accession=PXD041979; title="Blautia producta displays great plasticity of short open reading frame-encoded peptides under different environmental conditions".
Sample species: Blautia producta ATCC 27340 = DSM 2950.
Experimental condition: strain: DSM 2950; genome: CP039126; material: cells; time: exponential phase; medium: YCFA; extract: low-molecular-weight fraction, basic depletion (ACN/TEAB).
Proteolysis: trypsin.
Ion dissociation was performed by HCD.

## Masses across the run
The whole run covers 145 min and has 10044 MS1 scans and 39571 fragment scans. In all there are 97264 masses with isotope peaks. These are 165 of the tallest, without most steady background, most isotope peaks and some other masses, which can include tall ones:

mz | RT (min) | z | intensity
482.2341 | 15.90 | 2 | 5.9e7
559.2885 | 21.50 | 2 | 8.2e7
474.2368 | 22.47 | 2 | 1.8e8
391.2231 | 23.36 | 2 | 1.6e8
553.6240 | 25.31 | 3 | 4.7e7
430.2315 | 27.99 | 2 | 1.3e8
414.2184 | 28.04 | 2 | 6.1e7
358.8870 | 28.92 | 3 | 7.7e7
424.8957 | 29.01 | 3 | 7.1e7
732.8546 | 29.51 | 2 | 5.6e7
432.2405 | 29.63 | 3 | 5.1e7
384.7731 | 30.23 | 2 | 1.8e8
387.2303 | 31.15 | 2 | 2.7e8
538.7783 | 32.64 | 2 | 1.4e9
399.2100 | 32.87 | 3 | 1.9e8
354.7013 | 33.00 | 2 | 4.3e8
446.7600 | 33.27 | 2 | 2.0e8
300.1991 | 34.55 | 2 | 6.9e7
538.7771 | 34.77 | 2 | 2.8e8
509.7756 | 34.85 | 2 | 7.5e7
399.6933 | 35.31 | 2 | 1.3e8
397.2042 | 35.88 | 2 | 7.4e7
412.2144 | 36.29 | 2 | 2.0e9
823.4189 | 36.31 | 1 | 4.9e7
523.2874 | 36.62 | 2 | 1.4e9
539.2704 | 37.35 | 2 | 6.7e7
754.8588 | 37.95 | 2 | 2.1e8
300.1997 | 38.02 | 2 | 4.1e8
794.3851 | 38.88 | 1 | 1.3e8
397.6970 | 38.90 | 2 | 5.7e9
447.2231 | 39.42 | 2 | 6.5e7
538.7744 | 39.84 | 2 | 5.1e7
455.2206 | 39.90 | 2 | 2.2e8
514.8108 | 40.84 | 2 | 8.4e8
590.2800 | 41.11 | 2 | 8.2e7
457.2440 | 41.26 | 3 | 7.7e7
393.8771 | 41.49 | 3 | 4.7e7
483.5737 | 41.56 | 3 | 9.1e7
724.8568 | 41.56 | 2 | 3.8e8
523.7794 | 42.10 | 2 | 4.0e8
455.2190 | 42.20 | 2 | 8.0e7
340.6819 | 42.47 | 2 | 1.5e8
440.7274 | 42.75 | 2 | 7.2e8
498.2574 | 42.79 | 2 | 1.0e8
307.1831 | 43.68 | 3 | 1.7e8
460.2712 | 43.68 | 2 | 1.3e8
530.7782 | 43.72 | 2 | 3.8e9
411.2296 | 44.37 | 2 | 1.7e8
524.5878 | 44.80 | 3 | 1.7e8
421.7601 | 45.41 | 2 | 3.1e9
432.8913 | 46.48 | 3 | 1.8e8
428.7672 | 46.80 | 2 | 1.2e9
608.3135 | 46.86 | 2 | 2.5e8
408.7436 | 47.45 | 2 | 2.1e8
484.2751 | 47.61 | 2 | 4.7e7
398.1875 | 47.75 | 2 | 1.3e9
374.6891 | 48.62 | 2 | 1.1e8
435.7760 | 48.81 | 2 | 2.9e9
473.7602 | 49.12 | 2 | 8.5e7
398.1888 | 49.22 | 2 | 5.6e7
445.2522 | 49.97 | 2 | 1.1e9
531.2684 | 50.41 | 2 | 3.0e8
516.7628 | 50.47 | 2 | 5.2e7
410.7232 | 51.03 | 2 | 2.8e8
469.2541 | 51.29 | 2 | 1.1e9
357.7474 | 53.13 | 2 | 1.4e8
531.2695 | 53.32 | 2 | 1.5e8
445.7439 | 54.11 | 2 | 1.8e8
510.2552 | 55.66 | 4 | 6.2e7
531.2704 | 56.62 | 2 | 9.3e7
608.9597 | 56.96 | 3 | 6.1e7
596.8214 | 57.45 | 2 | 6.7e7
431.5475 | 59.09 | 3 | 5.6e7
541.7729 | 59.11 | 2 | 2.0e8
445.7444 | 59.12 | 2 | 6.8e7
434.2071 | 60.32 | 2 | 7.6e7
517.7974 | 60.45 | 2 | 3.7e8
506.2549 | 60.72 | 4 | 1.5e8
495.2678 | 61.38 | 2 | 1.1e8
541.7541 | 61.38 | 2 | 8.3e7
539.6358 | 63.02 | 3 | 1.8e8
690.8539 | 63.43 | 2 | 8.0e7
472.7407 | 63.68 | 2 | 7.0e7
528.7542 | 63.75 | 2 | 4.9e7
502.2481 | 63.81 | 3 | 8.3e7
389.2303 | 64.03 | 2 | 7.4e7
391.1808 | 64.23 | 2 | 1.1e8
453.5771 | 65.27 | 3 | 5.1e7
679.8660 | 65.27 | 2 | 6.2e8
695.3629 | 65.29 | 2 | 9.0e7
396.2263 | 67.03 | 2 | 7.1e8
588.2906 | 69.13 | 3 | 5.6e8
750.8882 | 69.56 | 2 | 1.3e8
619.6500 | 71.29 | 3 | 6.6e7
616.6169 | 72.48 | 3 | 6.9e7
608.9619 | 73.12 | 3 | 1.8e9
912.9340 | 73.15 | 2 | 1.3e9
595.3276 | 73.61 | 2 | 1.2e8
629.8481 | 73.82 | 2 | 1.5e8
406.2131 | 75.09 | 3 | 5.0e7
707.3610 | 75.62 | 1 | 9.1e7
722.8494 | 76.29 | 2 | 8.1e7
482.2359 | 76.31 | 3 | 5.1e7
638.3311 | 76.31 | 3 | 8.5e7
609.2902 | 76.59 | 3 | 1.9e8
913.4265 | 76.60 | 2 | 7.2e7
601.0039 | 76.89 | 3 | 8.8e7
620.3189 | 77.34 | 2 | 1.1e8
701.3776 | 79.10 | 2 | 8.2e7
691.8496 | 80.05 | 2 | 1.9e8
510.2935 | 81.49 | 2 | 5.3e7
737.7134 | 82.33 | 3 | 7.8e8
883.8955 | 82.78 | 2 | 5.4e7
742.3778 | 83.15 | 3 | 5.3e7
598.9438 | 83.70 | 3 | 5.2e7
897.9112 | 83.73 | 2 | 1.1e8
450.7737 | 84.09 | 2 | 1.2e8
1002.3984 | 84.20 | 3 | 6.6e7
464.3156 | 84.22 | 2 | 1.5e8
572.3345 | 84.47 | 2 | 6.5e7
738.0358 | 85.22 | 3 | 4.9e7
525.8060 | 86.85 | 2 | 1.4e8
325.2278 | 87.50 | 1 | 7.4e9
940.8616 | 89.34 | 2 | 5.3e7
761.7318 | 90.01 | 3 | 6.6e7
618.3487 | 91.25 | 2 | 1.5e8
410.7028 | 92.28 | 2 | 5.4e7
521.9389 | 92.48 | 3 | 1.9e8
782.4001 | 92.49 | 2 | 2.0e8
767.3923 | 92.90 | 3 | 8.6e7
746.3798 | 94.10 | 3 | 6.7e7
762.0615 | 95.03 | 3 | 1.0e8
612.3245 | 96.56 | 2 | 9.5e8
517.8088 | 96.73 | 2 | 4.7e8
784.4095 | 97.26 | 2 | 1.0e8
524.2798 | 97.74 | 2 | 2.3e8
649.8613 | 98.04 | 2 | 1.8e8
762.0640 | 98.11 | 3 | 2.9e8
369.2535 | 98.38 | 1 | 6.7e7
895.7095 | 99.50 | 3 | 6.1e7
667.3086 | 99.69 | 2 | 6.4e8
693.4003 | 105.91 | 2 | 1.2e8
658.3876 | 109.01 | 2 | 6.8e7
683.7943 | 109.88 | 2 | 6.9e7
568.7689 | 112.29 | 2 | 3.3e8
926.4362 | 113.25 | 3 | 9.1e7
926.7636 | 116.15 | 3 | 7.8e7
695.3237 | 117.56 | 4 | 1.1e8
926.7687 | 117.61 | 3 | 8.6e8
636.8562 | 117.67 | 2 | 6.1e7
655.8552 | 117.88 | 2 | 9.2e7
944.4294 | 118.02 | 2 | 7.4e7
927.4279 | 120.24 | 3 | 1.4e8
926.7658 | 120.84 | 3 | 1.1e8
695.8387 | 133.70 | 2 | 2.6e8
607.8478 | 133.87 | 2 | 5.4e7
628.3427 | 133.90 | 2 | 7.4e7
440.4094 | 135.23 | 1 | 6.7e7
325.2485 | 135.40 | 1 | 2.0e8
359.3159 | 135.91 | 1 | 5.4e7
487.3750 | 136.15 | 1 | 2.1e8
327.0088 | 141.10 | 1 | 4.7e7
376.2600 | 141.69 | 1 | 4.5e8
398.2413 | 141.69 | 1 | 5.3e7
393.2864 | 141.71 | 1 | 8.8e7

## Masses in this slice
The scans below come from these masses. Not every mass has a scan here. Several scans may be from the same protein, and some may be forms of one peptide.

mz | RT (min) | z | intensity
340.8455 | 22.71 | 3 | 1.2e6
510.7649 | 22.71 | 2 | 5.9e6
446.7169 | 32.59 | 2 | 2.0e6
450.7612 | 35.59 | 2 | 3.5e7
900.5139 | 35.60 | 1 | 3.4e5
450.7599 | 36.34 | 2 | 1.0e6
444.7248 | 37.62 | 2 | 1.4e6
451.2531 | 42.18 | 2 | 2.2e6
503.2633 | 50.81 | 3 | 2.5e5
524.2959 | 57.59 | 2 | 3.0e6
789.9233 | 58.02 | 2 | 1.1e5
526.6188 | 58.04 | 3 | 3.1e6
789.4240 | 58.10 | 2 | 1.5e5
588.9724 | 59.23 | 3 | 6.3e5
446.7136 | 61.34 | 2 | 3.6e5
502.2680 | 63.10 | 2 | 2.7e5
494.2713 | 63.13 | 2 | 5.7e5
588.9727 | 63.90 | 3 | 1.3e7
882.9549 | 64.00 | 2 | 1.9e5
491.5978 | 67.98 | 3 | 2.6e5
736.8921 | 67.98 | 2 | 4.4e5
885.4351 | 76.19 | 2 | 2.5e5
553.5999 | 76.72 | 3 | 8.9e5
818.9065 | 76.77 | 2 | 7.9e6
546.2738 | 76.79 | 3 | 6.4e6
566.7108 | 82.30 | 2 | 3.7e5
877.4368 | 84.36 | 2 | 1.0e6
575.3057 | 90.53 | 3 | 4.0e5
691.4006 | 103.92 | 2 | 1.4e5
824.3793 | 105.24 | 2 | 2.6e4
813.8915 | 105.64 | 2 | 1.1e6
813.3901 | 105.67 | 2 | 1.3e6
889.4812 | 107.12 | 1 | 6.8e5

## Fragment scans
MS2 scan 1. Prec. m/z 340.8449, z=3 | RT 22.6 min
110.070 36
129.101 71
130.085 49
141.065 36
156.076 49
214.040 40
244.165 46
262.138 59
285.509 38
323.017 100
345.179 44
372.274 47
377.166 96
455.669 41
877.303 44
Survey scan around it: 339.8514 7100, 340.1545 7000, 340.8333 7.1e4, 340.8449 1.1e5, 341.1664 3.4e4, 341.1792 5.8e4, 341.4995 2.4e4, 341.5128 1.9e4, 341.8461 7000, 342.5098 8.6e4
Candidates:
  KTDVSLDDK (confidence 0.90)
From: Copper-exporting P-type ATPase (GXM18_23625, A0ABX6JHA8)
Peak assignments: y2 at 262.138, y3 at 377.166, b3 at 345.179, y1-H2O at 129.101, y1-NH3 at 130.085

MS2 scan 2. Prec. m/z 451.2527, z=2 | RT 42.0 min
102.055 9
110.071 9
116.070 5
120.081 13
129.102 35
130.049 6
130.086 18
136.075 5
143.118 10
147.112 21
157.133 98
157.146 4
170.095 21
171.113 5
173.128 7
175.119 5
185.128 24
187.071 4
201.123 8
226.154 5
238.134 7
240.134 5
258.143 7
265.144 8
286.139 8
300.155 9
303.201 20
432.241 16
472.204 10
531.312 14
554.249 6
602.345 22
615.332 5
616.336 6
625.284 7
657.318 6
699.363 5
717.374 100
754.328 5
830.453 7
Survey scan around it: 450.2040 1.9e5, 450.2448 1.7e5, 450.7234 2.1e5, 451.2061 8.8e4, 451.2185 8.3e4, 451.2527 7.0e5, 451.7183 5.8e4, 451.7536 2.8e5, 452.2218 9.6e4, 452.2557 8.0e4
Candidates:
  ALN(+0.98)AVEGVK (confidence 0.99)
From: Copper-exporting P-type ATPase (GXM18_23625, A0ABX6JHA8)
Peak assignments: y1 at 147.112, y3 at 303.201, y4 at 432.241, y5 at 531.312, y6 at 602.345, y7 at 717.374, y8 at 830.453, b2 at 185.128, b3 at 300.155, y1-H2O at 129.102, y1-NH3 at 130.086, y7-H2O at 699.363, a2 at 157.133, internal AV-CO at 143.118, internal AV at 171.113, internal N(+0.98)A at 187.071, internal N(+0.98)AV at 286.139, immonium E at 102.055

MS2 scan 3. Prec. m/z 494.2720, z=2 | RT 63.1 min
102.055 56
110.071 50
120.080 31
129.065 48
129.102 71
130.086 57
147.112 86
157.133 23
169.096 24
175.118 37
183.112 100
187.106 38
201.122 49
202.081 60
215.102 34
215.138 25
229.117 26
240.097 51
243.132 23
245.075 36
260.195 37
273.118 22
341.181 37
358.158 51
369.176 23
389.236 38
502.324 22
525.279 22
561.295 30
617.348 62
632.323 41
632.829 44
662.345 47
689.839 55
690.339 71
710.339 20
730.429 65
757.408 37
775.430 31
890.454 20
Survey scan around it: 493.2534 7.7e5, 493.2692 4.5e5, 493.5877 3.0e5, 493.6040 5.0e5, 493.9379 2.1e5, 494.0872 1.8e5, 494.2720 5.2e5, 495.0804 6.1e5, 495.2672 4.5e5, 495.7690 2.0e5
Candidates:
  EQLDEIIK (confidence 0.99)
From: Diaminopimelate decarboxylase (GXM18_23940, A0ABX6JDL9)
Peak assignments: y1 at 147.112, y2 at 260.195, y4 at 502.324, y5 at 617.348, y6 at 730.429, y1-H2O at 129.102, y1-NH3 at 130.086, b2-H2O at 240.097, b6-H2O at 710.339, a1 at 102.055, internal LDE at 358.158

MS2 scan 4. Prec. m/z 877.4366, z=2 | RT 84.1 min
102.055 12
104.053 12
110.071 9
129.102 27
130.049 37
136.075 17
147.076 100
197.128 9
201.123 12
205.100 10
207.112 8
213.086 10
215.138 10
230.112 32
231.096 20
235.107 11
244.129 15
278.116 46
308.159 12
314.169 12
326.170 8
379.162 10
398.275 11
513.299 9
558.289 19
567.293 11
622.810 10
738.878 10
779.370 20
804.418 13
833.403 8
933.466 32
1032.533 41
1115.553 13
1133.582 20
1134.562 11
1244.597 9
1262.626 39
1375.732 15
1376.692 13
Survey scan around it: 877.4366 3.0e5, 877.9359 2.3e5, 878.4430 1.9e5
Candidates:
  KAVVDAGYEVTEITMQ (confidence 0.99)
From: Copper-exporting P-type ATPase (GXM18_23625, A0ABX6JHA8)
Peak assignments: y1 at 147.076, y2 at 278.116, y3 at 379.162, b4 at 398.275, b5 at 513.299, b8 at 804.418, b9 at 933.466, b10 at 1032.533, b11 at 1133.582, b11^2+ at 567.293, b12 at 1262.626, b14^2+ at 738.878, y1-NH3 at 130.049, b11-H2O at 1115.553, b11-H2O^2+ at 558.289, b12-H2O at 1244.597, b12-H2O^2+ at 622.810, internal IT-H2O at 197.128, internal VT at 201.123, internal TE-H2O at 213.086, internal IT at 215.138, internal TE at 231.096, internal VVD at 314.169, immonium E at 102.055, immonium M at 104.053, immonium Y at 136.075

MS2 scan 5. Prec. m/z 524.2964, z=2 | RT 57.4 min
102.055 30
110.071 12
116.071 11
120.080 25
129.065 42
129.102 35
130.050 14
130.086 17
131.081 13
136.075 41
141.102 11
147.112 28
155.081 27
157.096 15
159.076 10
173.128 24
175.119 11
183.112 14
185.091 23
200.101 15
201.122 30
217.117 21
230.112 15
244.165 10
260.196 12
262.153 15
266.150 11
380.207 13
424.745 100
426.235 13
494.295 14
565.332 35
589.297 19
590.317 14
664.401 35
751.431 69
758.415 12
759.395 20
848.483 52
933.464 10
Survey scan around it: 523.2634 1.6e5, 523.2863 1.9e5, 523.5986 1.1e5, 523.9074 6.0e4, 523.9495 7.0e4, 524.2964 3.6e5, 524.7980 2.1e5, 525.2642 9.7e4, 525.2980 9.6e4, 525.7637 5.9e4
Candidates:
  AGAPSVAAYIK (confidence 0.99)
From: Thiamine-binding protein (GXM18_06585, A0ABX6J8Q8)
Peak assignments: y1 at 147.112, y2 at 260.196, y4 at 494.295, y5 at 565.332, y6 at 664.401, y7 at 751.431, y8 at 848.483, y8^2+ at 424.745, b2 at 129.065, b3 at 200.101, y1-H2O at 129.102, y1-NH3 at 130.086, internal PS-CO at 157.096, internal PS at 185.091, internal PSVAA at 426.235, internal PSVAAY at 589.297, immonium Y at 136.075

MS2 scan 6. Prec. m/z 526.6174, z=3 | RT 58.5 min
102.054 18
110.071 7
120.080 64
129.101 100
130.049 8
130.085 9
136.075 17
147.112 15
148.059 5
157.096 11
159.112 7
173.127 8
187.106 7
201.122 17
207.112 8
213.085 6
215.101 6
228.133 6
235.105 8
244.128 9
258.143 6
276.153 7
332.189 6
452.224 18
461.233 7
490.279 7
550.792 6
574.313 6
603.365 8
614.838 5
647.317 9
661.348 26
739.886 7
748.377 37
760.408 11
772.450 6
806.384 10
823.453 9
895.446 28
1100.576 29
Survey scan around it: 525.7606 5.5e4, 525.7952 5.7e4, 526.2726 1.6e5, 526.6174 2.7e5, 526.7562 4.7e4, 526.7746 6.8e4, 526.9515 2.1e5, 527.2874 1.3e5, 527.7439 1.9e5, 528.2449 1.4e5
Candidates:
  VSYKPEGDVLTIEK (confidence 0.99)
From: Thiamine-binding protein (GXM18_06585, A0ABX6J8Q8)
Peak assignments: y1 at 147.112, y2 at 276.153, y4 at 490.279, y5 at 603.365, y10 at 1100.576, y10^2+ at 550.792, y11^2+ at 614.838, y13^2+ at 739.886, b2 at 187.106, y1-H2O at 129.101, y1-NH3 at 130.085, y2-H2O at 258.143, b4-NH3 at 461.233, a2 at 159.112, immonium E at 102.054, immonium Y at 136.075

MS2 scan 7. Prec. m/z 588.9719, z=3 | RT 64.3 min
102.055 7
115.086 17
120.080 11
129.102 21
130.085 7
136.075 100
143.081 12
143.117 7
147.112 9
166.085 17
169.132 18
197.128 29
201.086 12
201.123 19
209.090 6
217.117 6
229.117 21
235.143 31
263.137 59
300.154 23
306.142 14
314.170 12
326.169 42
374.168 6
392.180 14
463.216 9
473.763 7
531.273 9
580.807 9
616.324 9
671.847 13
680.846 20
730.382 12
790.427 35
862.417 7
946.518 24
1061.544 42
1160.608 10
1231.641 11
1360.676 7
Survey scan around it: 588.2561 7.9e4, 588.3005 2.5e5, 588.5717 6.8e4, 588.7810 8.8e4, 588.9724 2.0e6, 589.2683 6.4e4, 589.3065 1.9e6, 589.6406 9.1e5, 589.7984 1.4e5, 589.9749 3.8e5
Candidates:
  AAYVEAVDGVSEDALKK (confidence 0.99)
From: Copper-exporting P-type ATPase (GXM18_23625, A0ABX6JHA8)
Peak assignments: y1 at 147.112, y7 at 790.427, y9 at 946.518, y9^2+ at 473.763, y10 at 1061.544, y10^2+ at 531.273, y11 at 1160.608, y11^2+ at 580.807, y12 at 1231.641, y12^2+ at 616.324, y13 at 1360.676, y13^2+ at 680.846, y14^2+ at 730.382, b2 at 143.081, b3 at 306.142, y1-H2O at 129.102, y1-NH3 at 130.085, y13-H2O^2+ at 671.847, a2 at 115.086, internal EA at 201.086, internal VE-CO at 201.123, internal VE at 229.117, internal YV-CO at 235.143, internal YV at 263.137, internal VEA at 300.154, internal YVE-H2O at 374.168, internal YVE at 392.180, internal AYVE at 463.216, immonium E at 102.055, immonium Y at 136.075

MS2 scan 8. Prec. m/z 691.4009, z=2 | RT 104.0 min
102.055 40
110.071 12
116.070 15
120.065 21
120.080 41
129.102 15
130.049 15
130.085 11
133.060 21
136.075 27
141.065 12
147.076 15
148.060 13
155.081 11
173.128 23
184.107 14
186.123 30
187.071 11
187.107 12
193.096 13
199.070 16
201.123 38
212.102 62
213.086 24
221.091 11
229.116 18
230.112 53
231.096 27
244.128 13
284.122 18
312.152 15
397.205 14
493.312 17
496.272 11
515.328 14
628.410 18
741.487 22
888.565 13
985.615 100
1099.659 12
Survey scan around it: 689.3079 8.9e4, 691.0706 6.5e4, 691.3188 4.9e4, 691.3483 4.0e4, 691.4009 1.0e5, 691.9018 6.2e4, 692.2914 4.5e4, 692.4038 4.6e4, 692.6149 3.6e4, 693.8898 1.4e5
Candidates:
  ANPNPFLINILR (confidence 0.99)
From: Diaminopimelate decarboxylase (GXM18_23940, A0ABX6JDL9)
Peak assignments: y4 at 515.328, y5 at 628.410, y7 at 888.565, y8 at 985.615, y8^2+ at 493.312, y9 at 1099.659, immonium F at 120.080

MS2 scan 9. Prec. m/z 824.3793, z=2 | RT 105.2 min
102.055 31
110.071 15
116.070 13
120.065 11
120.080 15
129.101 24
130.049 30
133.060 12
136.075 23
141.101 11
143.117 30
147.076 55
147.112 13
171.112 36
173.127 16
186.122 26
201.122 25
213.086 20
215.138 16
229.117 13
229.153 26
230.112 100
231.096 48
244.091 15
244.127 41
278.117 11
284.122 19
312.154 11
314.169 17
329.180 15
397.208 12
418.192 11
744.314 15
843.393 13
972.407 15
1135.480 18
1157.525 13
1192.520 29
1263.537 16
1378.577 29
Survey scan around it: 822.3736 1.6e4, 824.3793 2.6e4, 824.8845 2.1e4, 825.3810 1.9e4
Candidates:
  AVVDAGYEVTEITMQ with a sodium ion in place of a proton (+21.982 Da) (unlocalised) (confidence 0.90)
From: Copper-exporting P-type ATPase (GXM18_23625, A0ABX6JHA8)
Peak assignments: y1 at 147.076, y2 at 278.117, y6 at 744.314, y7 at 843.393, y9 at 1135.480, y10 at 1192.520, y11 at 1263.537, y12 at 1378.577, b2 at 171.112, y1-NH3 at 130.049, a2 at 143.117, internal DAG at 244.091, internal VVD at 314.169, immonium E at 102.055, immonium Y at 136.075

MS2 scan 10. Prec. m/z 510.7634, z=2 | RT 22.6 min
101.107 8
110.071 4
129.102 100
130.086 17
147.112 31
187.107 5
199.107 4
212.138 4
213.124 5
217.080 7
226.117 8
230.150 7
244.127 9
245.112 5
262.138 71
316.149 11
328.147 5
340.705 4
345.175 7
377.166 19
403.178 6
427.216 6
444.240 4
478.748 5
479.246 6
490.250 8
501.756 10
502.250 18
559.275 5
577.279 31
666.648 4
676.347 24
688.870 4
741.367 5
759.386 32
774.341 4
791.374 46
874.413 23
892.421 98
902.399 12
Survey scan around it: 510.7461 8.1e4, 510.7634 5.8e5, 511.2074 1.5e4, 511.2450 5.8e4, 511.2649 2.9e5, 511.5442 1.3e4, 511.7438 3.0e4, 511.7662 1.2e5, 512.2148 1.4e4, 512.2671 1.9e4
Same neutral mass as scan 1, at another charge and at about the same time. Shared peaks include scan 1's b3, y2 and y3.
Candidates:
  KTDVSLDDK (confidence 0.99)
From: Copper-exporting P-type ATPase (GXM18_23625, A0ABX6JHA8)
Peak assignments: y1 at 147.112, y2 at 262.138, y3 at 377.166, y4 at 490.250, y5 at 577.279, y6 at 676.347, y7 at 791.374, y8 at 892.421, b2 at 230.150, b3 at 345.175, b4 at 444.240, b7 at 759.386, b8 at 874.413, y1-H2O at 129.102, y1-NH3 at 130.086, y2-H2O at 244.127, y2-NH3 at 245.112, y5-H2O at 559.275, y7-NH3 at 774.341, b2-H2O at 212.138, b2-NH3 at 213.124, b3-NH3 at 328.147, b4-NH3 at 427.216, b7-H2O at 741.367, a1 at 101.107, precursor-H2O^2+ at 501.756, precursor-NH3^2+ at 502.250, internal VS at 187.107, internal TD at 217.080, internal TDV at 316.149, internal TDVS at 403.178

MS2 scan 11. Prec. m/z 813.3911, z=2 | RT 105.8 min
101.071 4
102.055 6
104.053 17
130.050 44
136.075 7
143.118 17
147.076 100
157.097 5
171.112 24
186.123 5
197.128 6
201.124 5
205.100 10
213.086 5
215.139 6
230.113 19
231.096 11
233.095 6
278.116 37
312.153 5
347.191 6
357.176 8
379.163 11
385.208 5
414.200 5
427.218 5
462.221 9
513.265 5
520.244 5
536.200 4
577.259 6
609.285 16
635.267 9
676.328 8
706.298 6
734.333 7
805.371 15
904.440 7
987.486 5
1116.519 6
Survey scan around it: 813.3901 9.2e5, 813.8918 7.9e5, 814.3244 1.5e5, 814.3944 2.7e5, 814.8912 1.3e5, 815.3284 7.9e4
Relative to scan 9, this peptide measures about 21.98 Da lighter. The peaks in common include that scan's b2, y1 and y2.
Candidates:
  AVVDAGYEVTEITMQ (confidence 0.99)
From: Copper-exporting P-type ATPase (GXM18_23625, A0ABX6JHA8)
Peak assignments: y1 at 147.076, y2 at 278.116, y3 at 379.163, b2 at 171.112, b4 at 385.208, b6 at 513.265, b7 at 676.328, b8 at 805.371, b9 at 904.440, y1-NH3 at 130.050, b11-H2O at 1116.519, a2 at 143.118, internal IT-H2O at 197.128, internal VT at 201.124, internal TM-CO at 205.100, internal TE-H2O at 213.086, internal IT at 215.139, internal TE at 231.096, internal TM at 233.095, immonium Q at 101.071, immonium E at 102.055, immonium M at 104.053, immonium Y at 136.075

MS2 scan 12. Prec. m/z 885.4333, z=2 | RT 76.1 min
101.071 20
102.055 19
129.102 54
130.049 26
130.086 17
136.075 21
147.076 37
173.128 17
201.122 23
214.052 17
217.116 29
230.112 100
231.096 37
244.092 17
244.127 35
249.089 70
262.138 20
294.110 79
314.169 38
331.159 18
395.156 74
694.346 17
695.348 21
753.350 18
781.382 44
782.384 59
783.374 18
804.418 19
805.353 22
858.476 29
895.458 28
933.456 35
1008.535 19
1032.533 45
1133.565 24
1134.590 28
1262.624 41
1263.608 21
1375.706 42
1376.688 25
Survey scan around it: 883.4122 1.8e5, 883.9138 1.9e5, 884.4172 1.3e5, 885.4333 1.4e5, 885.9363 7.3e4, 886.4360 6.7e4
Compared with scan 4, the neutral mass is about 15.99 Da heavier. Recurring here: that scan's b8, b9, b10, b11, b12 and y1. Shifted by that mass: scan 4's y2 to 294.110, y3 to 395.156.
Candidates:
  KAVVDAGYEVTEITM(+15.99)Q (confidence 0.99)
From: Copper-exporting P-type ATPase (GXM18_23625, A0ABX6JHA8)
Peak assignments: y1 at 147.076, y2 at 294.110, y3 at 395.156, b8 at 804.418, b9 at 933.456, b10 at 1032.533, b11 at 1133.565, b12 at 1262.624, b13 at 1375.706, y1-NH3 at 130.049, y2-CH4SO at 230.112, y3-CH4SO at 331.159, internal DAG at 244.092, internal VVD at 314.169, immonium Q at 101.071, immonium E at 102.055, immonium Y at 136.075

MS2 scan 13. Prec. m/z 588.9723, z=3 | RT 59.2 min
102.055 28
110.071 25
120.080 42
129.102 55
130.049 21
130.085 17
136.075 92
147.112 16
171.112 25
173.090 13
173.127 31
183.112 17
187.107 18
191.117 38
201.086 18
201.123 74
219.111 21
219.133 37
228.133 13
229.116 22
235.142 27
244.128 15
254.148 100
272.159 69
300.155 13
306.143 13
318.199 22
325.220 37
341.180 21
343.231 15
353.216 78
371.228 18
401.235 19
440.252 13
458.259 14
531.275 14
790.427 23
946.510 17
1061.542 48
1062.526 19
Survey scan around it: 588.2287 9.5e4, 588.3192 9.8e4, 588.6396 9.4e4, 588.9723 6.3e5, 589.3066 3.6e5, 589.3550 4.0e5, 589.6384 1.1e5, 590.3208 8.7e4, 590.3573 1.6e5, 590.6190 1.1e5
Same precursor as scan 7, but 5 min earlier. Shared peaks include scan 7's b3, y1, y7, y9, y10 and y10^2+.
Candidates:
  AAYVEAVDGVSEDALKK (confidence 0.90)
From: Copper-exporting P-type ATPase (GXM18_23625, A0ABX6JHA8)
Peak assignments: y1 at 147.112, y7 at 790.427, y9 at 946.510, y10 at 1061.542, y10^2+ at 531.275, b3 at 306.143, y1-H2O at 129.102, y1-NH3 at 130.085, internal GVS at 244.128, internal VEA at 300.155, immonium E at 102.055, immonium Y at 136.075

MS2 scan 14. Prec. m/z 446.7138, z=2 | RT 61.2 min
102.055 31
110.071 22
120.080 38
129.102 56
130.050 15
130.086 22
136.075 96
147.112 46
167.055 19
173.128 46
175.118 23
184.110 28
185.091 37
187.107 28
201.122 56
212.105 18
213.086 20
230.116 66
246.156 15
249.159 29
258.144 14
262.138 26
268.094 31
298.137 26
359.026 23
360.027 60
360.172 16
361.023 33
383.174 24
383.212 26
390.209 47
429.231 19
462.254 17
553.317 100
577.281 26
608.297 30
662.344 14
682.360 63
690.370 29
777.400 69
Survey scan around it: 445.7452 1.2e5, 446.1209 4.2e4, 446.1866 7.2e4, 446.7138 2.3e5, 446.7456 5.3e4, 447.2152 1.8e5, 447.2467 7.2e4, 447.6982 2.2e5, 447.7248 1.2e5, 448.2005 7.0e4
Compared with scan 10, the neutral mass is about 128.10 Da lighter. Shared peaks include scan 10's y1, y2 and y5.
Candidates:
  TDVSLDDK (confidence 0.90)
From: Copper-exporting P-type ATPase (GXM18_23625, A0ABX6JHA8)
Peak assignments: y1 at 147.112, y2 at 262.138, y5 at 577.281, y1-H2O at 129.102, y1-NH3 at 130.086, b3-H2O at 298.137

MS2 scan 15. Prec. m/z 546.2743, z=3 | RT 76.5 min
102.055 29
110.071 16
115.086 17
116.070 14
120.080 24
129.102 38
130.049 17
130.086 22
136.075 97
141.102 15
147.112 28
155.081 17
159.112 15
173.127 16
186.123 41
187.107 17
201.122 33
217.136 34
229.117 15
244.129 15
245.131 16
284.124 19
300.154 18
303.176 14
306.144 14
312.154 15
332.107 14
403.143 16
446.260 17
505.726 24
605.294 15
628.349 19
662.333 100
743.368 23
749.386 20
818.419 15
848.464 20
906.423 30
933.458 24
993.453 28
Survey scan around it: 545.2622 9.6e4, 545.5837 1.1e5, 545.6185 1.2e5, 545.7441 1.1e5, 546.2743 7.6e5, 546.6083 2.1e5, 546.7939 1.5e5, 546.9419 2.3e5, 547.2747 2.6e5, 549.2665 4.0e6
Against scan 7, this peptide measures about 128.09 Da lighter. Shared peaks include that scan's b3 and y1. Shifted by that mass: scan 7's y7 to 662.333 (y6 here), y9 to 818.419 (y8 here), y10 to 933.458 (y9 here).
Candidates:
  AAYVEAVDGVSEDALK (confidence 0.90)
From: Copper-exporting P-type ATPase (GXM18_23625, A0ABX6JHA8)
Peak assignments: y1 at 147.112, y4 at 446.260, y6 at 662.333, y8 at 818.419, y9 at 933.458, b3 at 306.144, b6 at 605.294, y1-H2O at 129.102, y1-NH3 at 130.086, a2 at 115.086, internal GVS at 244.129, internal VEA at 300.154, internal SED at 332.107, internal SEDA at 403.143, immonium E at 102.055, immonium Y at 136.075

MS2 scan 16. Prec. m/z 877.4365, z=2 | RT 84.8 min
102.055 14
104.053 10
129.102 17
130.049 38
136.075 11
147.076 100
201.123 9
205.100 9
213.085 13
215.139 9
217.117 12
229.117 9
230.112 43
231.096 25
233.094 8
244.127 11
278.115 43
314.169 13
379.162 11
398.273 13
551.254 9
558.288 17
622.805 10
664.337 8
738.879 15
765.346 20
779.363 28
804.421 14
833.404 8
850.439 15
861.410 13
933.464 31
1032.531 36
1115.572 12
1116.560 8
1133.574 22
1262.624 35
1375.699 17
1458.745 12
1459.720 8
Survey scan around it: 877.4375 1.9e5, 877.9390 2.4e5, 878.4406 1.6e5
Same precursor as scan 4. Shared peaks include scan 4's b9, b10, b11, b12, b14^2+, y1, y2 and y3.
Candidates:
  KAVVDAGYEVTEITMQ (confidence 0.99)
From: Copper-exporting P-type ATPase (GXM18_23625, A0ABX6JHA8)
Peak assignments: y1 at 147.076, y2 at 278.115, y3 at 379.162, b4 at 398.273, b8 at 804.421, b9 at 933.464, b10 at 1032.531, b11 at 1133.574, b12 at 1262.624, b13 at 1375.699, b14^2+ at 738.879, y1-NH3 at 130.049, b11-H2O at 1115.572, b11-NH3 at 1116.560, b11-H2O^2+ at 558.288, b12-H2O^2+ at 622.805, b14-H2O at 1458.745, b14-NH3 at 1459.720, internal VT at 201.123, internal TM-CO at 205.100, internal TE-H2O at 213.085, internal IT at 215.139, internal EV at 229.117, internal TE at 231.096, internal TM at 233.094, internal VVD at 314.169, immonium E at 102.055, immonium M at 104.053, immonium Y at 136.075

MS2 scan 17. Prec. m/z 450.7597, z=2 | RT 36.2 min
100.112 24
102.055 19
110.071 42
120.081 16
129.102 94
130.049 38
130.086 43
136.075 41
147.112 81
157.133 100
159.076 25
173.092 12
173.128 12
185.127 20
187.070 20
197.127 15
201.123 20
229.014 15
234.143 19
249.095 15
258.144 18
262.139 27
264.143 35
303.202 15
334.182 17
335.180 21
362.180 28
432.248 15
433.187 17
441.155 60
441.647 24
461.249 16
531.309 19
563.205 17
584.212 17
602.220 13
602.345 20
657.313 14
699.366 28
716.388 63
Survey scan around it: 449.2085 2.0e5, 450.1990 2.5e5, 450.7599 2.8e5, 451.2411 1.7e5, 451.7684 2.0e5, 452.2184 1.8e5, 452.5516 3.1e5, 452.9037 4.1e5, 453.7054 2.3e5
Against scan 2, the neutral mass is about 0.99 Da lighter. The peaks in common include that scan's b2, y1, y3, y4, y5 and y6. Moved by the same mass: that scan's y7 to 716.388.
Candidates:
  ALNAVEGVK (confidence 0.99)
From: Copper-exporting P-type ATPase (GXM18_23625, A0ABX6JHA8)
Peak assignments: y1 at 147.112, y3 at 303.202, y4 at 432.248, y5 at 531.309, y6 at 602.345, y7 at 716.388, b2 at 185.127, y1-H2O at 129.102, y1-NH3 at 130.086, y7-NH3 at 699.366, a2 at 157.133, immonium E at 102.055

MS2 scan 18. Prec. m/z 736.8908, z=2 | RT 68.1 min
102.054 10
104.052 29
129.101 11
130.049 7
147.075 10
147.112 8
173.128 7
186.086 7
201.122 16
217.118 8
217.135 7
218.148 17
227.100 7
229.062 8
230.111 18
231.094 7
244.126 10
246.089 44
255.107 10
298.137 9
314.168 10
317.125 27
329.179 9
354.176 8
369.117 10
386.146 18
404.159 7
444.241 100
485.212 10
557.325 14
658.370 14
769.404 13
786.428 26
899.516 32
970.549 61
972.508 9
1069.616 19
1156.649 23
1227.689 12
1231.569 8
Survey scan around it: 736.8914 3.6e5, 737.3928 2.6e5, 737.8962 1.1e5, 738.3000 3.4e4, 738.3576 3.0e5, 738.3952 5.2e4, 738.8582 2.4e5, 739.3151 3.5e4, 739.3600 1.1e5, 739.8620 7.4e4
Candidates:
  MNASVAIQTLPEAK (confidence 0.99)
From: Thiamine-binding protein (GXM18_06585, A0ABX6J8Q8)
Peak assignments: y1 at 147.112, y2 at 218.148, y4 at 444.241, y5 at 557.325, y6 at 658.370, y7 at 786.428, y8 at 899.516, y9 at 970.549, y10 at 1069.616, y11 at 1156.649, y12 at 1227.689, b2 at 246.089, b3 at 317.125, b4 at 404.159, y1-H2O at 129.101, y2-NH3 at 201.122, y3-H2O at 329.179, y7-NH3 at 769.404, b2-NH3 at 229.062, b4-H2O at 386.146, b5-H2O at 485.212, internal NA at 186.086, internal PE at 227.100, internal QT at 230.111, internal PEA at 298.137, immonium E at 102.054, immonium M at 104.052

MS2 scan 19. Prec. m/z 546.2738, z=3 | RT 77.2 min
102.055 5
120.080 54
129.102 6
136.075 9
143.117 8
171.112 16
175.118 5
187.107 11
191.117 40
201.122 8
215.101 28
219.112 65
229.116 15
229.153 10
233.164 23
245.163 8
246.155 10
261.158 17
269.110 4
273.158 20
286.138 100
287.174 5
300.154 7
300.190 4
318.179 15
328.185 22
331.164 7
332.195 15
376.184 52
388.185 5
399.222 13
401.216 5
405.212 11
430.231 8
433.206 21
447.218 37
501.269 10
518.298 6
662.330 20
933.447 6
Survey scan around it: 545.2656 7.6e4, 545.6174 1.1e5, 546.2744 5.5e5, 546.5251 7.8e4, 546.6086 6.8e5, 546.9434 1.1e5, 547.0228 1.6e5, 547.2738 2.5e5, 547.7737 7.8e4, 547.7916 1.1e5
Candidates:
  AAYVEAVDGVSEDALK (confidence 0.60)
From: Copper-exporting P-type ATPase (GXM18_23625, A0ABX6JHA8), if the peptide is right
Peak assignments: y6 at 662.330, y9 at 933.447, b4 at 405.212, y1-H2O at 129.102, immonium E at 102.055, immonium Y at 136.075

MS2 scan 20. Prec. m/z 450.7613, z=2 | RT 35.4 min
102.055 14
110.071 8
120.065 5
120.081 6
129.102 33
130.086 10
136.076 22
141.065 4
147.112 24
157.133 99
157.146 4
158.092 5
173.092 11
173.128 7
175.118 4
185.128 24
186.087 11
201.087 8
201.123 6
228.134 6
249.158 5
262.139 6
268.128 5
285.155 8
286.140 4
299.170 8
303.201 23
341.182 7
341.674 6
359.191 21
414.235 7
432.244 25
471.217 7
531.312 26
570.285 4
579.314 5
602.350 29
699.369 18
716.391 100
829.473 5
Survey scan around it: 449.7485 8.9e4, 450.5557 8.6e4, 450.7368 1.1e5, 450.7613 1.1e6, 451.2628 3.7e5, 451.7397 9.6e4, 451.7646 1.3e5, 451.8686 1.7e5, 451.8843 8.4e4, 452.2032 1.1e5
Same precursor as scan 17. Shared peaks include that scan's b2, y1, y3, y4, y5, y6 and y7.
Candidates:
  ALNAVEGVK (confidence 0.99)
From: Copper-exporting P-type ATPase (GXM18_23625, A0ABX6JHA8)
Peak assignments: y1 at 147.112, y3 at 303.201, y4 at 432.244, y5 at 531.312, y6 at 602.350, y7 at 716.391, y8 at 829.473, b2 at 185.128, b3 at 299.170, y1-H2O at 129.102, y1-NH3 at 130.086, y4-H2O at 414.235, y7-NH3 at 699.369, a2 at 157.133, internal NA-CO at 158.092, internal NA at 186.087, internal LN at 228.134, internal VEG-H2O at 268.128, internal NAV at 285.155, internal VEG at 286.140, immonium E at 102.055

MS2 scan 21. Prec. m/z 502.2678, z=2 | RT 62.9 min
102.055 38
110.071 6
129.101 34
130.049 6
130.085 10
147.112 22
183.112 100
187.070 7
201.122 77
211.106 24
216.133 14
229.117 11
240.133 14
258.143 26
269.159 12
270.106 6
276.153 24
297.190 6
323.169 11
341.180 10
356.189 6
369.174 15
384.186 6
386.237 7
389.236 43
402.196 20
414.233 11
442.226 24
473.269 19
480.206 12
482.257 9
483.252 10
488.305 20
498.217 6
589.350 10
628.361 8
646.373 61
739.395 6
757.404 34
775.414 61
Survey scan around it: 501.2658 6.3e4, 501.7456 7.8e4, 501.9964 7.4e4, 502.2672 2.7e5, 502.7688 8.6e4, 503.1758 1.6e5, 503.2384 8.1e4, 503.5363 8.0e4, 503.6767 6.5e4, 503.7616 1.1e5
Candidates:
  EVTGEVIEK (confidence 0.95)
From: Vitamin B12-dependent ribonucleotide reductase (GXM18_22015, A0ABX6JCM3)
Peak assignments: y1 at 147.112, y2 at 276.153, y3 at 389.236, y4 at 488.305, y7 at 775.414, b2 at 229.117, y1-H2O at 129.101, y1-NH3 at 130.085, y2-H2O at 258.143, y7-H2O at 757.404, b2-H2O at 211.106, b4-H2O at 369.174, b5-H2O at 498.217, a1 at 102.055, a2 at 201.122, internal GE at 187.070

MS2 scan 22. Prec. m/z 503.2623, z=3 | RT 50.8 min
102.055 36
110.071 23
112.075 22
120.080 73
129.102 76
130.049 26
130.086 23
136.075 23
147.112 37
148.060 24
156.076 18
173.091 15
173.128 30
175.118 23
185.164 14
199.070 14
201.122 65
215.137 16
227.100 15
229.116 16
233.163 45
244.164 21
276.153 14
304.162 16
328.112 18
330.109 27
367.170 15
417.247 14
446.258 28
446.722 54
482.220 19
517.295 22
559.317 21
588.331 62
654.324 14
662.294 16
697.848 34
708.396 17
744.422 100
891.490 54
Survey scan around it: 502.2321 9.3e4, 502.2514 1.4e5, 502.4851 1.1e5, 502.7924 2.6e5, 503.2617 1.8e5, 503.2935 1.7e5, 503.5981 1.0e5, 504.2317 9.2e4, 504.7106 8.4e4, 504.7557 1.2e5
Candidates:
  ISGGNEEIKEYIR (confidence 0.65)
From: Vitamin B12-dependent ribonucleotide reductase (GXM18_22015, A0ABX6JCM3), if the peptide is right
Peak assignments: y1 at 175.118, y5 at 708.396, y11^2+ at 654.324, y12^2+ at 697.848, b2 at 201.122, a2 at 173.128, immonium E at 102.055, immonium Y at 136.075

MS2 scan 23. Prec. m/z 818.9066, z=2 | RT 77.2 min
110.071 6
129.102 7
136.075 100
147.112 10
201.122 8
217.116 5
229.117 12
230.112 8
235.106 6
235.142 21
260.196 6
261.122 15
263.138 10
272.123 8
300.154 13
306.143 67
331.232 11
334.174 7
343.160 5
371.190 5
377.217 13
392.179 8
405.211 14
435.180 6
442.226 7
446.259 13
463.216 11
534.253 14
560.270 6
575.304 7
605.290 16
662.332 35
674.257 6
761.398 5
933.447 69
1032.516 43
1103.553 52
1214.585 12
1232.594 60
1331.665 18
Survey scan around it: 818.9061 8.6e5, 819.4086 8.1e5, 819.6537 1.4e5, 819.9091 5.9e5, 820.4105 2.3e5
The same neutral mass as scan 15, in a different charge state. Shared peaks include that scan's b3, b6, y1, y4, y6 and y9.
Candidates:
  AAYVEAVDGVSEDALK (confidence 0.99)
From: Copper-exporting P-type ATPase (GXM18_23625, A0ABX6JHA8)
Peak assignments: y1 at 147.112, y2 at 260.196, y3 at 331.232, y4 at 446.259, y5 at 575.304, y6 at 662.332, y7 at 761.398, y9 at 933.447, y10 at 1032.516, y11 at 1103.553, y12 at 1232.594, y13 at 1331.665, b3 at 306.143, b4 at 405.211, b5 at 534.253, b6 at 605.290, y1-H2O at 129.102, y12-H2O at 1214.585, a4 at 377.217, internal VE-CO at 201.122, internal VE at 229.117, internal AY at 235.106, internal YV-CO at 235.142, internal YV at 263.138, internal VDG at 272.123, internal VEA at 300.154, internal AYV at 334.174, internal AVDG at 343.160, internal VDGV at 371.190, internal YVE at 392.179, internal AYVE at 463.216, immonium Y at 136.075

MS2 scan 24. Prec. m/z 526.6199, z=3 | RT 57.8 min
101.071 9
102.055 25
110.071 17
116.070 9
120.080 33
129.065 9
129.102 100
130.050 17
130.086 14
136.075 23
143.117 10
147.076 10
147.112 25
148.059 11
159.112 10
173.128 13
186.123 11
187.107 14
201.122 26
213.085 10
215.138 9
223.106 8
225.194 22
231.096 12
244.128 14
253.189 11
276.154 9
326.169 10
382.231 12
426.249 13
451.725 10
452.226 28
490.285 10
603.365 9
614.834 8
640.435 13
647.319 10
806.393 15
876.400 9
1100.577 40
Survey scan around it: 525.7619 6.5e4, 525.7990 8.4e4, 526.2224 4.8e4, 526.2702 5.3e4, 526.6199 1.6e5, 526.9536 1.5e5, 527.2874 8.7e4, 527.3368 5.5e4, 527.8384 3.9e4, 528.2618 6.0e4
The same precursor as scan 6. The peaks in common include scan 6's b2, y1, y2, y4, y5, y10 and y11^2+.
Candidates:
  VSYKPEGDVLTIEK (confidence 0.99)
From: Thiamine-binding protein (GXM18_06585, A0ABX6J8Q8)
Peak assignments: y1 at 147.112, y2 at 276.154, y4 at 490.285, y5 at 603.365, y10 at 1100.577, y11^2+ at 614.834, b2 at 187.107, b8 at 876.400, y1-H2O at 129.102, y1-NH3 at 130.086, a2 at 159.112, immonium E at 102.055, immonium Y at 136.075

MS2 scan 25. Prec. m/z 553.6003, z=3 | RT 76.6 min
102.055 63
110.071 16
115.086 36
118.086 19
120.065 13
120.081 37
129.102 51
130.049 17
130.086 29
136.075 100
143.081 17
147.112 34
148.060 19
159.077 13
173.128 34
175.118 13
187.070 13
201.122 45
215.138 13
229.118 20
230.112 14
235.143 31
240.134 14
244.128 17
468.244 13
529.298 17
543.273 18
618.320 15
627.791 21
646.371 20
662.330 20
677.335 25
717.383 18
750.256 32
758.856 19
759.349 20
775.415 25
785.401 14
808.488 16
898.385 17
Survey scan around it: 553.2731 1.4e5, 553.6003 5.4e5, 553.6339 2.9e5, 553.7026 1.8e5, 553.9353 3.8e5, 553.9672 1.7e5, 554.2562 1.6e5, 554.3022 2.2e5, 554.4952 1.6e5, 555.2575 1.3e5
Candidates:
  AAYVEAVDGVSEDALK, carrying a sodium ion in place of a proton (+21.982 Da) at an undetermined site (confidence 0.40)
From: Copper-exporting P-type ATPase (GXM18_23625, A0ABX6JHA8), if the peptide is right
Peak assignments: y1 at 147.112, y6 at 662.330, y12^2+ at 627.791, y14^2+ at 758.856, b2 at 143.081, b9 at 898.385, y1-H2O at 129.102, y1-NH3 at 130.086, a2 at 115.086, internal GVS at 244.128, immonium E at 102.055, immonium Y at 136.075

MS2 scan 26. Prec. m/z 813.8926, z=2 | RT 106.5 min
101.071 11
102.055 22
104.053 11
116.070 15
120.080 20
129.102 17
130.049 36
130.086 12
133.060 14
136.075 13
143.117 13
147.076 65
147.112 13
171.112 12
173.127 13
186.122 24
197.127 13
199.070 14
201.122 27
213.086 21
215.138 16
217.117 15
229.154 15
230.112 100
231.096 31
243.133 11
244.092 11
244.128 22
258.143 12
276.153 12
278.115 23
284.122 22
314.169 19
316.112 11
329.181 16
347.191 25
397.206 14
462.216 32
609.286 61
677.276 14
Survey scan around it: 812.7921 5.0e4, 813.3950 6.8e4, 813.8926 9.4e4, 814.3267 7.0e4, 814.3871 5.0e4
Candidates:
  AVVDAGYEVTEITMQ at M+1 (confidence 0.35)
From: Copper-exporting P-type ATPase (GXM18_23625, A0ABX6JHA8), if the peptide is right
Peak assignments: y1 at 147.076, y2 at 278.115, b2 at 171.112, y1-NH3 at 130.049, a2 at 143.117, immonium Q at 101.071, immonium E at 102.055, immonium M at 104.053, immonium Y at 136.075

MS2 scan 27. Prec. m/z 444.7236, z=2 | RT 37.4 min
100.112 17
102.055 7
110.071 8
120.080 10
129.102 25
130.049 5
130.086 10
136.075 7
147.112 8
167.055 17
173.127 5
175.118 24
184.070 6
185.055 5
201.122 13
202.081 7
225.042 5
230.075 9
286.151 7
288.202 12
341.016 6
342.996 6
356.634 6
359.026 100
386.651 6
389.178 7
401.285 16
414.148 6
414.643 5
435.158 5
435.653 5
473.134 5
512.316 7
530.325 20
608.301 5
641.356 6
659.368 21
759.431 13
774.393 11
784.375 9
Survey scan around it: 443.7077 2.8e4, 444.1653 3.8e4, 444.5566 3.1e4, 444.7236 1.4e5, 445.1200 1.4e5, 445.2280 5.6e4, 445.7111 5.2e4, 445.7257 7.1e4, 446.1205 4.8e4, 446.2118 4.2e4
Candidates:
  NDEELIR (confidence 0.99)
From: Thiamine-binding protein (GXM18_06585, A0ABX6J8Q8)
Peak assignments: y1 at 175.118, y2 at 288.202, y3 at 401.285, y4 at 530.325, y5 at 659.368, y6 at 774.393, b2 at 230.075, y4-H2O at 512.316, y5-H2O at 641.356, a2 at 202.081, immonium E at 102.055

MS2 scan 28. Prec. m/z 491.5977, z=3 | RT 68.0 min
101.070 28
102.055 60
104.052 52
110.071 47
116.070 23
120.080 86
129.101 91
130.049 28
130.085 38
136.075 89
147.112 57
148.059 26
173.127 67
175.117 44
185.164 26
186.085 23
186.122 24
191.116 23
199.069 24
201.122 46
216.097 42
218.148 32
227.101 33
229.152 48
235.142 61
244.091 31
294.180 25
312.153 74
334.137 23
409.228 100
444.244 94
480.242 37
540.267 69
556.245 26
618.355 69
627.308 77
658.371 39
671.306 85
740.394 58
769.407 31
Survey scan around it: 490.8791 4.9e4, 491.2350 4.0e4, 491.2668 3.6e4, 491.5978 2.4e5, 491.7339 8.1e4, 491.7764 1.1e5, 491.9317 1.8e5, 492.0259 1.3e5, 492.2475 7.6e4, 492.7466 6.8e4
Same neutral mass as scan 18, at another charge and at about the same time. Recurring here: that scan's y1, y2, y4 and y6.
Candidates:
  MNASVAIQTLPEAK (confidence 0.90)
From: Thiamine-binding protein (GXM18_06585, A0ABX6J8Q8)
Peak assignments: y1 at 147.112, y2 at 218.148, y4 at 444.244, y6 at 658.371, y1-H2O at 129.101, y1-NH3 at 130.085, y2-NH3 at 201.122, y7-NH3 at 769.407, b6-H2O at 556.245, immonium Q at 101.070, immonium E at 102.055, immonium M at 104.052

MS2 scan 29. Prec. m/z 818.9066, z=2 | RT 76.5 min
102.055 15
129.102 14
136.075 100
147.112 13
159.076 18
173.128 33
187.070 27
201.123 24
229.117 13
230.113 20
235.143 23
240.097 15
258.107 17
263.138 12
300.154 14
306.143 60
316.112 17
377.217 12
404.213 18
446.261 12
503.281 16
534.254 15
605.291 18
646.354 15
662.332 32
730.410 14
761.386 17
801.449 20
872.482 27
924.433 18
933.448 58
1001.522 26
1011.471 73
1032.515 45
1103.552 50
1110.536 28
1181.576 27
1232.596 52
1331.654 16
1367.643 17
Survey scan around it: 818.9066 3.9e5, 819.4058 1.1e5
The same precursor as scan 23. The peaks in common include scan 23's y1, y4, y6, y9, y10, y11, y12 and y13.
Candidates:
  AAYVEAVDGVSEDALK (confidence 0.99)
From: Copper-exporting P-type ATPase (GXM18_23625, A0ABX6JHA8)
Peak assignments: y1 at 147.112, y4 at 446.261, y6 at 662.332, y9 at 933.448, y10 at 1032.515, y11 at 1103.552, y12 at 1232.596, y13 at 1331.654, b3 at 306.143, b5 at 534.254, b6 at 605.291, y1-H2O at 129.102, internal DA-CO at 159.076, internal DA at 187.070, internal VE-CO at 201.123, internal VE at 229.117, internal YV-CO at 235.143, internal YV at 263.138, internal VEA at 300.154, internal EDA at 316.112, immonium E at 102.055, immonium Y at 136.075

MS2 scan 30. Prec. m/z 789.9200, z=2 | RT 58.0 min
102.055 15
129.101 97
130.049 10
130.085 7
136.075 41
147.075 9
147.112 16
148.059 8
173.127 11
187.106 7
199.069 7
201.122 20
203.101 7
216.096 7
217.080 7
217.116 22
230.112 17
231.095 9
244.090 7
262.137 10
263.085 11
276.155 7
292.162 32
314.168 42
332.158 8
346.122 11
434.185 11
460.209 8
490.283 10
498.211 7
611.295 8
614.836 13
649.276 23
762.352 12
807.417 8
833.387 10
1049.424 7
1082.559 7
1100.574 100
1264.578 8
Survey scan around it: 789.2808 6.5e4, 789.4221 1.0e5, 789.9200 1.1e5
Candidates:
  VSYKPEGDVLTIEK at M+1 (confidence 0.90)
From: Thiamine-binding protein (GXM18_06585, A0ABX6J8Q8)
Peak assignments: y1 at 147.112, y2 at 276.155, y4 at 490.283, y10 at 1100.574, y11^2+ at 614.836, b2 at 187.106, y1-H2O at 129.101, y1-NH3 at 130.085, y10-H2O at 1082.559, b3-H2O at 332.158, internal PEGDVL at 611.295, immonium E at 102.055, immonium Y at 136.075

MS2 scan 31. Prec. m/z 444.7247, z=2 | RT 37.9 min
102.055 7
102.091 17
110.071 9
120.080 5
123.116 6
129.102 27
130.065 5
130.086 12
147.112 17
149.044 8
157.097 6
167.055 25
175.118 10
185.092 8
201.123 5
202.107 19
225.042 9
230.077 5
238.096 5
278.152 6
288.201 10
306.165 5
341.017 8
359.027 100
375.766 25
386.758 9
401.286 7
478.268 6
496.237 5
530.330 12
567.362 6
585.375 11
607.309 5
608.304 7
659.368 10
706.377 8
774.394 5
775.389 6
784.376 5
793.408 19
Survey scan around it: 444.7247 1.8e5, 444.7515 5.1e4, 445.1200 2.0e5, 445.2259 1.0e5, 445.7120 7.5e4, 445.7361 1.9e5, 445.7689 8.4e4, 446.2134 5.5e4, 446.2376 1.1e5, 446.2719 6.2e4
The same precursor as scan 27 and at about the same time. The peaks in common include scan 27's b2, y1, y2, y3, y4, y5 and y6.
Candidates:
  NDEELIR (confidence 0.90)
From: Thiamine-binding protein (GXM18_06585, A0ABX6J8Q8)
Peak assignments: y1 at 175.118, y2 at 288.201, y3 at 401.286, y4 at 530.330, y5 at 659.368, y6 at 774.394, b2 at 230.077, immonium E at 102.055

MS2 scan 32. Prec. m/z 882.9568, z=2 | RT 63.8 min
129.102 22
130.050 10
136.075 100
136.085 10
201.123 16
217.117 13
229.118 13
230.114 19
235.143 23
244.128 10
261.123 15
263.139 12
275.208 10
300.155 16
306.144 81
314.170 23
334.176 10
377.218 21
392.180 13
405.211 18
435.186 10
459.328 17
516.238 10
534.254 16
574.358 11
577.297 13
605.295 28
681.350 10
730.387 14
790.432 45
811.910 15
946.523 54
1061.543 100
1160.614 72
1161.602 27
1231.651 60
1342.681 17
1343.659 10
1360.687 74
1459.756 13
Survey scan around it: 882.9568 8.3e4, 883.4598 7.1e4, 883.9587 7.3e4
Same neutral mass as scan 13, in a different charge state, but 5 min later. Shared peaks include scan 13's b3, y7, y9 and y10.
Candidates:
  AAYVEAVDGVSEDALKK (confidence 0.99)
From: Copper-exporting P-type ATPase (GXM18_23625, A0ABX6JHA8)
Peak assignments: y2 at 275.208, y4 at 459.328, y5 at 574.358, y7 at 790.432, y9 at 946.523, y10 at 1061.543, y11 at 1160.614, y12 at 1231.651, y13 at 1360.687, y14 at 1459.756, y14^2+ at 730.387, y15^2+ at 811.910, b3 at 306.144, b4 at 405.211, b5 at 534.254, b6 at 605.295, y1-H2O at 129.102, y13-H2O at 1342.681, y13-NH3 at 1343.659, b5-H2O at 516.238, a4 at 377.218, a6 at 577.297, internal VE-CO at 201.123, internal VE at 229.118, internal YV-CO at 235.143, internal GVS at 244.128, internal YV at 263.139, internal VEA at 300.155, internal AYV at 334.176, internal YVE at 392.180, immonium Y at 136.075

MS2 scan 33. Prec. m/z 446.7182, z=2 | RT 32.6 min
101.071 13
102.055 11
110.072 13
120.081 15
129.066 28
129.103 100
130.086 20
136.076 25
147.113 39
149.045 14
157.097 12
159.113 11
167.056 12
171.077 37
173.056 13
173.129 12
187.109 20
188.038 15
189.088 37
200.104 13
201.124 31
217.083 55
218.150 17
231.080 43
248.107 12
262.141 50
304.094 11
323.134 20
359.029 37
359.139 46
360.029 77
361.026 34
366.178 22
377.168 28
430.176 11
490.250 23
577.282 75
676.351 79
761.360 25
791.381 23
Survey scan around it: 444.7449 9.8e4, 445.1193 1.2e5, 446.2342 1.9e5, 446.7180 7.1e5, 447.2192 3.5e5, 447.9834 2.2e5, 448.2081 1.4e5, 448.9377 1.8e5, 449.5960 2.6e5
The same precursor as scan 14, but 29 min earlier. Shared peaks include that scan's y1, y2 and y5.
Candidates:
  TDVSLDDK (confidence 0.99)
From: Copper-exporting P-type ATPase (GXM18_23625, A0ABX6JHA8)
Peak assignments: y1 at 147.113, y2 at 262.141, y3 at 377.168, y4 at 490.250, y5 at 577.282, y6 at 676.351, y7 at 791.381, b2 at 217.083, y1-H2O at 129.103, y1-NH3 at 130.086, a2 at 189.088

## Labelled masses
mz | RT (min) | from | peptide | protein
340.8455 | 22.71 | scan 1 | KTDVSLDDK | Copper-exporting P-type ATPase (A0ABX6JHA8)
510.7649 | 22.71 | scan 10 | KTDVSLDDK | Copper-exporting P-type ATPase (A0ABX6JHA8)
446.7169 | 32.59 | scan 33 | TDVSLDDK | Copper-exporting P-type ATPase (A0ABX6JHA8)
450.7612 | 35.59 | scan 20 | ALNAVEGVK | Copper-exporting P-type ATPase (A0ABX6JHA8)
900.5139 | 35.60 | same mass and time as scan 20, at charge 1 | ALNAVEGVK | Copper-exporting P-type ATPase (A0ABX6JHA8)
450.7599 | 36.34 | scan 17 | ALNAVEGVK | Copper-exporting P-type ATPase (A0ABX6JHA8)
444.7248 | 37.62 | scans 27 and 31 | NDEELIR | Thiamine-binding protein (A0ABX6J8Q8)
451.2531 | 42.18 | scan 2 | ALN(+0.98)AVEGVK | Copper-exporting P-type ATPase (A0ABX6JHA8)
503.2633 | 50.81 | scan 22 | ISGGNEEIKEYIR (uncertain) | Vitamin B12-dependent ribonucleotide reductase (A0ABX6JCM3), if the peptide is right
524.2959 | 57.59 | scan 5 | AGAPSVAAYIK | Thiamine-binding protein (A0ABX6J8Q8)
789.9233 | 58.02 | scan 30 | VSYKPEGDVLTIEK at M+1 | Thiamine-binding protein (A0ABX6J8Q8)
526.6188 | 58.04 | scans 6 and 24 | VSYKPEGDVLTIEK | Thiamine-binding protein (A0ABX6J8Q8)
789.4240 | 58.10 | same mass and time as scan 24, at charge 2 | VSYKPEGDVLTIEK | Thiamine-binding protein (A0ABX6J8Q8)
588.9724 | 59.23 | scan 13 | AAYVEAVDGVSEDALKK | Copper-exporting P-type ATPase (A0ABX6JHA8)
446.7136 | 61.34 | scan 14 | TDVSLDDK | Copper-exporting P-type ATPase (A0ABX6JHA8)
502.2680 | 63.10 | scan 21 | EVTGEVIEK | Vitamin B12-dependent ribonucleotide reductase (A0ABX6JCM3)
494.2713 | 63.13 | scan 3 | EQLDEIIK | Diaminopimelate decarboxylase (A0ABX6JDL9)
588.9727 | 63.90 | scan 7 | AAYVEAVDGVSEDALKK | Copper-exporting P-type ATPase (A0ABX6JHA8)
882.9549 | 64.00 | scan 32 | AAYVEAVDGVSEDALKK | Copper-exporting P-type ATPase (A0ABX6JHA8)
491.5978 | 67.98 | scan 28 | MNASVAIQTLPEAK | Thiamine-binding protein (A0ABX6J8Q8)
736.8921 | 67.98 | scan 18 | MNASVAIQTLPEAK | Thiamine-binding protein (A0ABX6J8Q8)
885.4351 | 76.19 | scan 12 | KAVVDAGYEVTEITM(+15.99)Q | Copper-exporting P-type ATPase (A0ABX6JHA8)
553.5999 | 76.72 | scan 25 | AAYVEAVDGVSEDALK plus a sodium ion in place of a proton (+21.982 Da), site not determined (only a guess) | Copper-exporting P-type ATPase (A0ABX6JHA8), if the peptide is right
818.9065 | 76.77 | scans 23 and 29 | AAYVEAVDGVSEDALK | Copper-exporting P-type ATPase (A0ABX6JHA8)
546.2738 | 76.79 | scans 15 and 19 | AAYVEAVDGVSEDALK | Copper-exporting P-type ATPase (A0ABX6JHA8)
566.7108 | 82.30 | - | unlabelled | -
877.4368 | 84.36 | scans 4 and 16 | KAVVDAGYEVTEITMQ | Copper-exporting P-type ATPase (A0ABX6JHA8)
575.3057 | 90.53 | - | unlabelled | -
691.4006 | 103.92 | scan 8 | ANPNPFLINILR | Diaminopimelate decarboxylase (A0ABX6JDL9)
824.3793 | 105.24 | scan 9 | AVVDAGYEVTEITMQ with a sodium ion in place of a proton (+21.982 Da); the site is not settled | Copper-exporting P-type ATPase (A0ABX6JHA8)
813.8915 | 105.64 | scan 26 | AVVDAGYEVTEITMQ at M+1 (only a guess) | Copper-exporting P-type ATPase (A0ABX6JHA8), if the peptide is right
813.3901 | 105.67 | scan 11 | AVVDAGYEVTEITMQ | Copper-exporting P-type ATPase (A0ABX6JHA8)
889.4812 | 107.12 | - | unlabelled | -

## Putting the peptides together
- Scans 1, 2, 4, 7, 9, 10, 11, 12, 13, 14, 15, 16, 17, 20, 23, 29, 32 and 33: 7 peptides of Copper-exporting P-type ATPase (GXM18_23625, A0ABX6JHA8). These scans cover residues 818-867 of its 867 residues. Scans 19, 25 and 26 may belong here too.
- Scans 3 and 8: 2 peptides of Diaminopimelate decarboxylase (GXM18_23940, A0ABX6JDL9). These scans cover residues 10-17 and 56-67 of its 423 residues.
- Scans 5, 6, 18, 24, 27, 28, 30 and 31: 4 peptides of Thiamine-binding protein (GXM18_06585, A0ABX6J8Q8). These scans cover residues 1-21 and 67-91 of its 98 residues.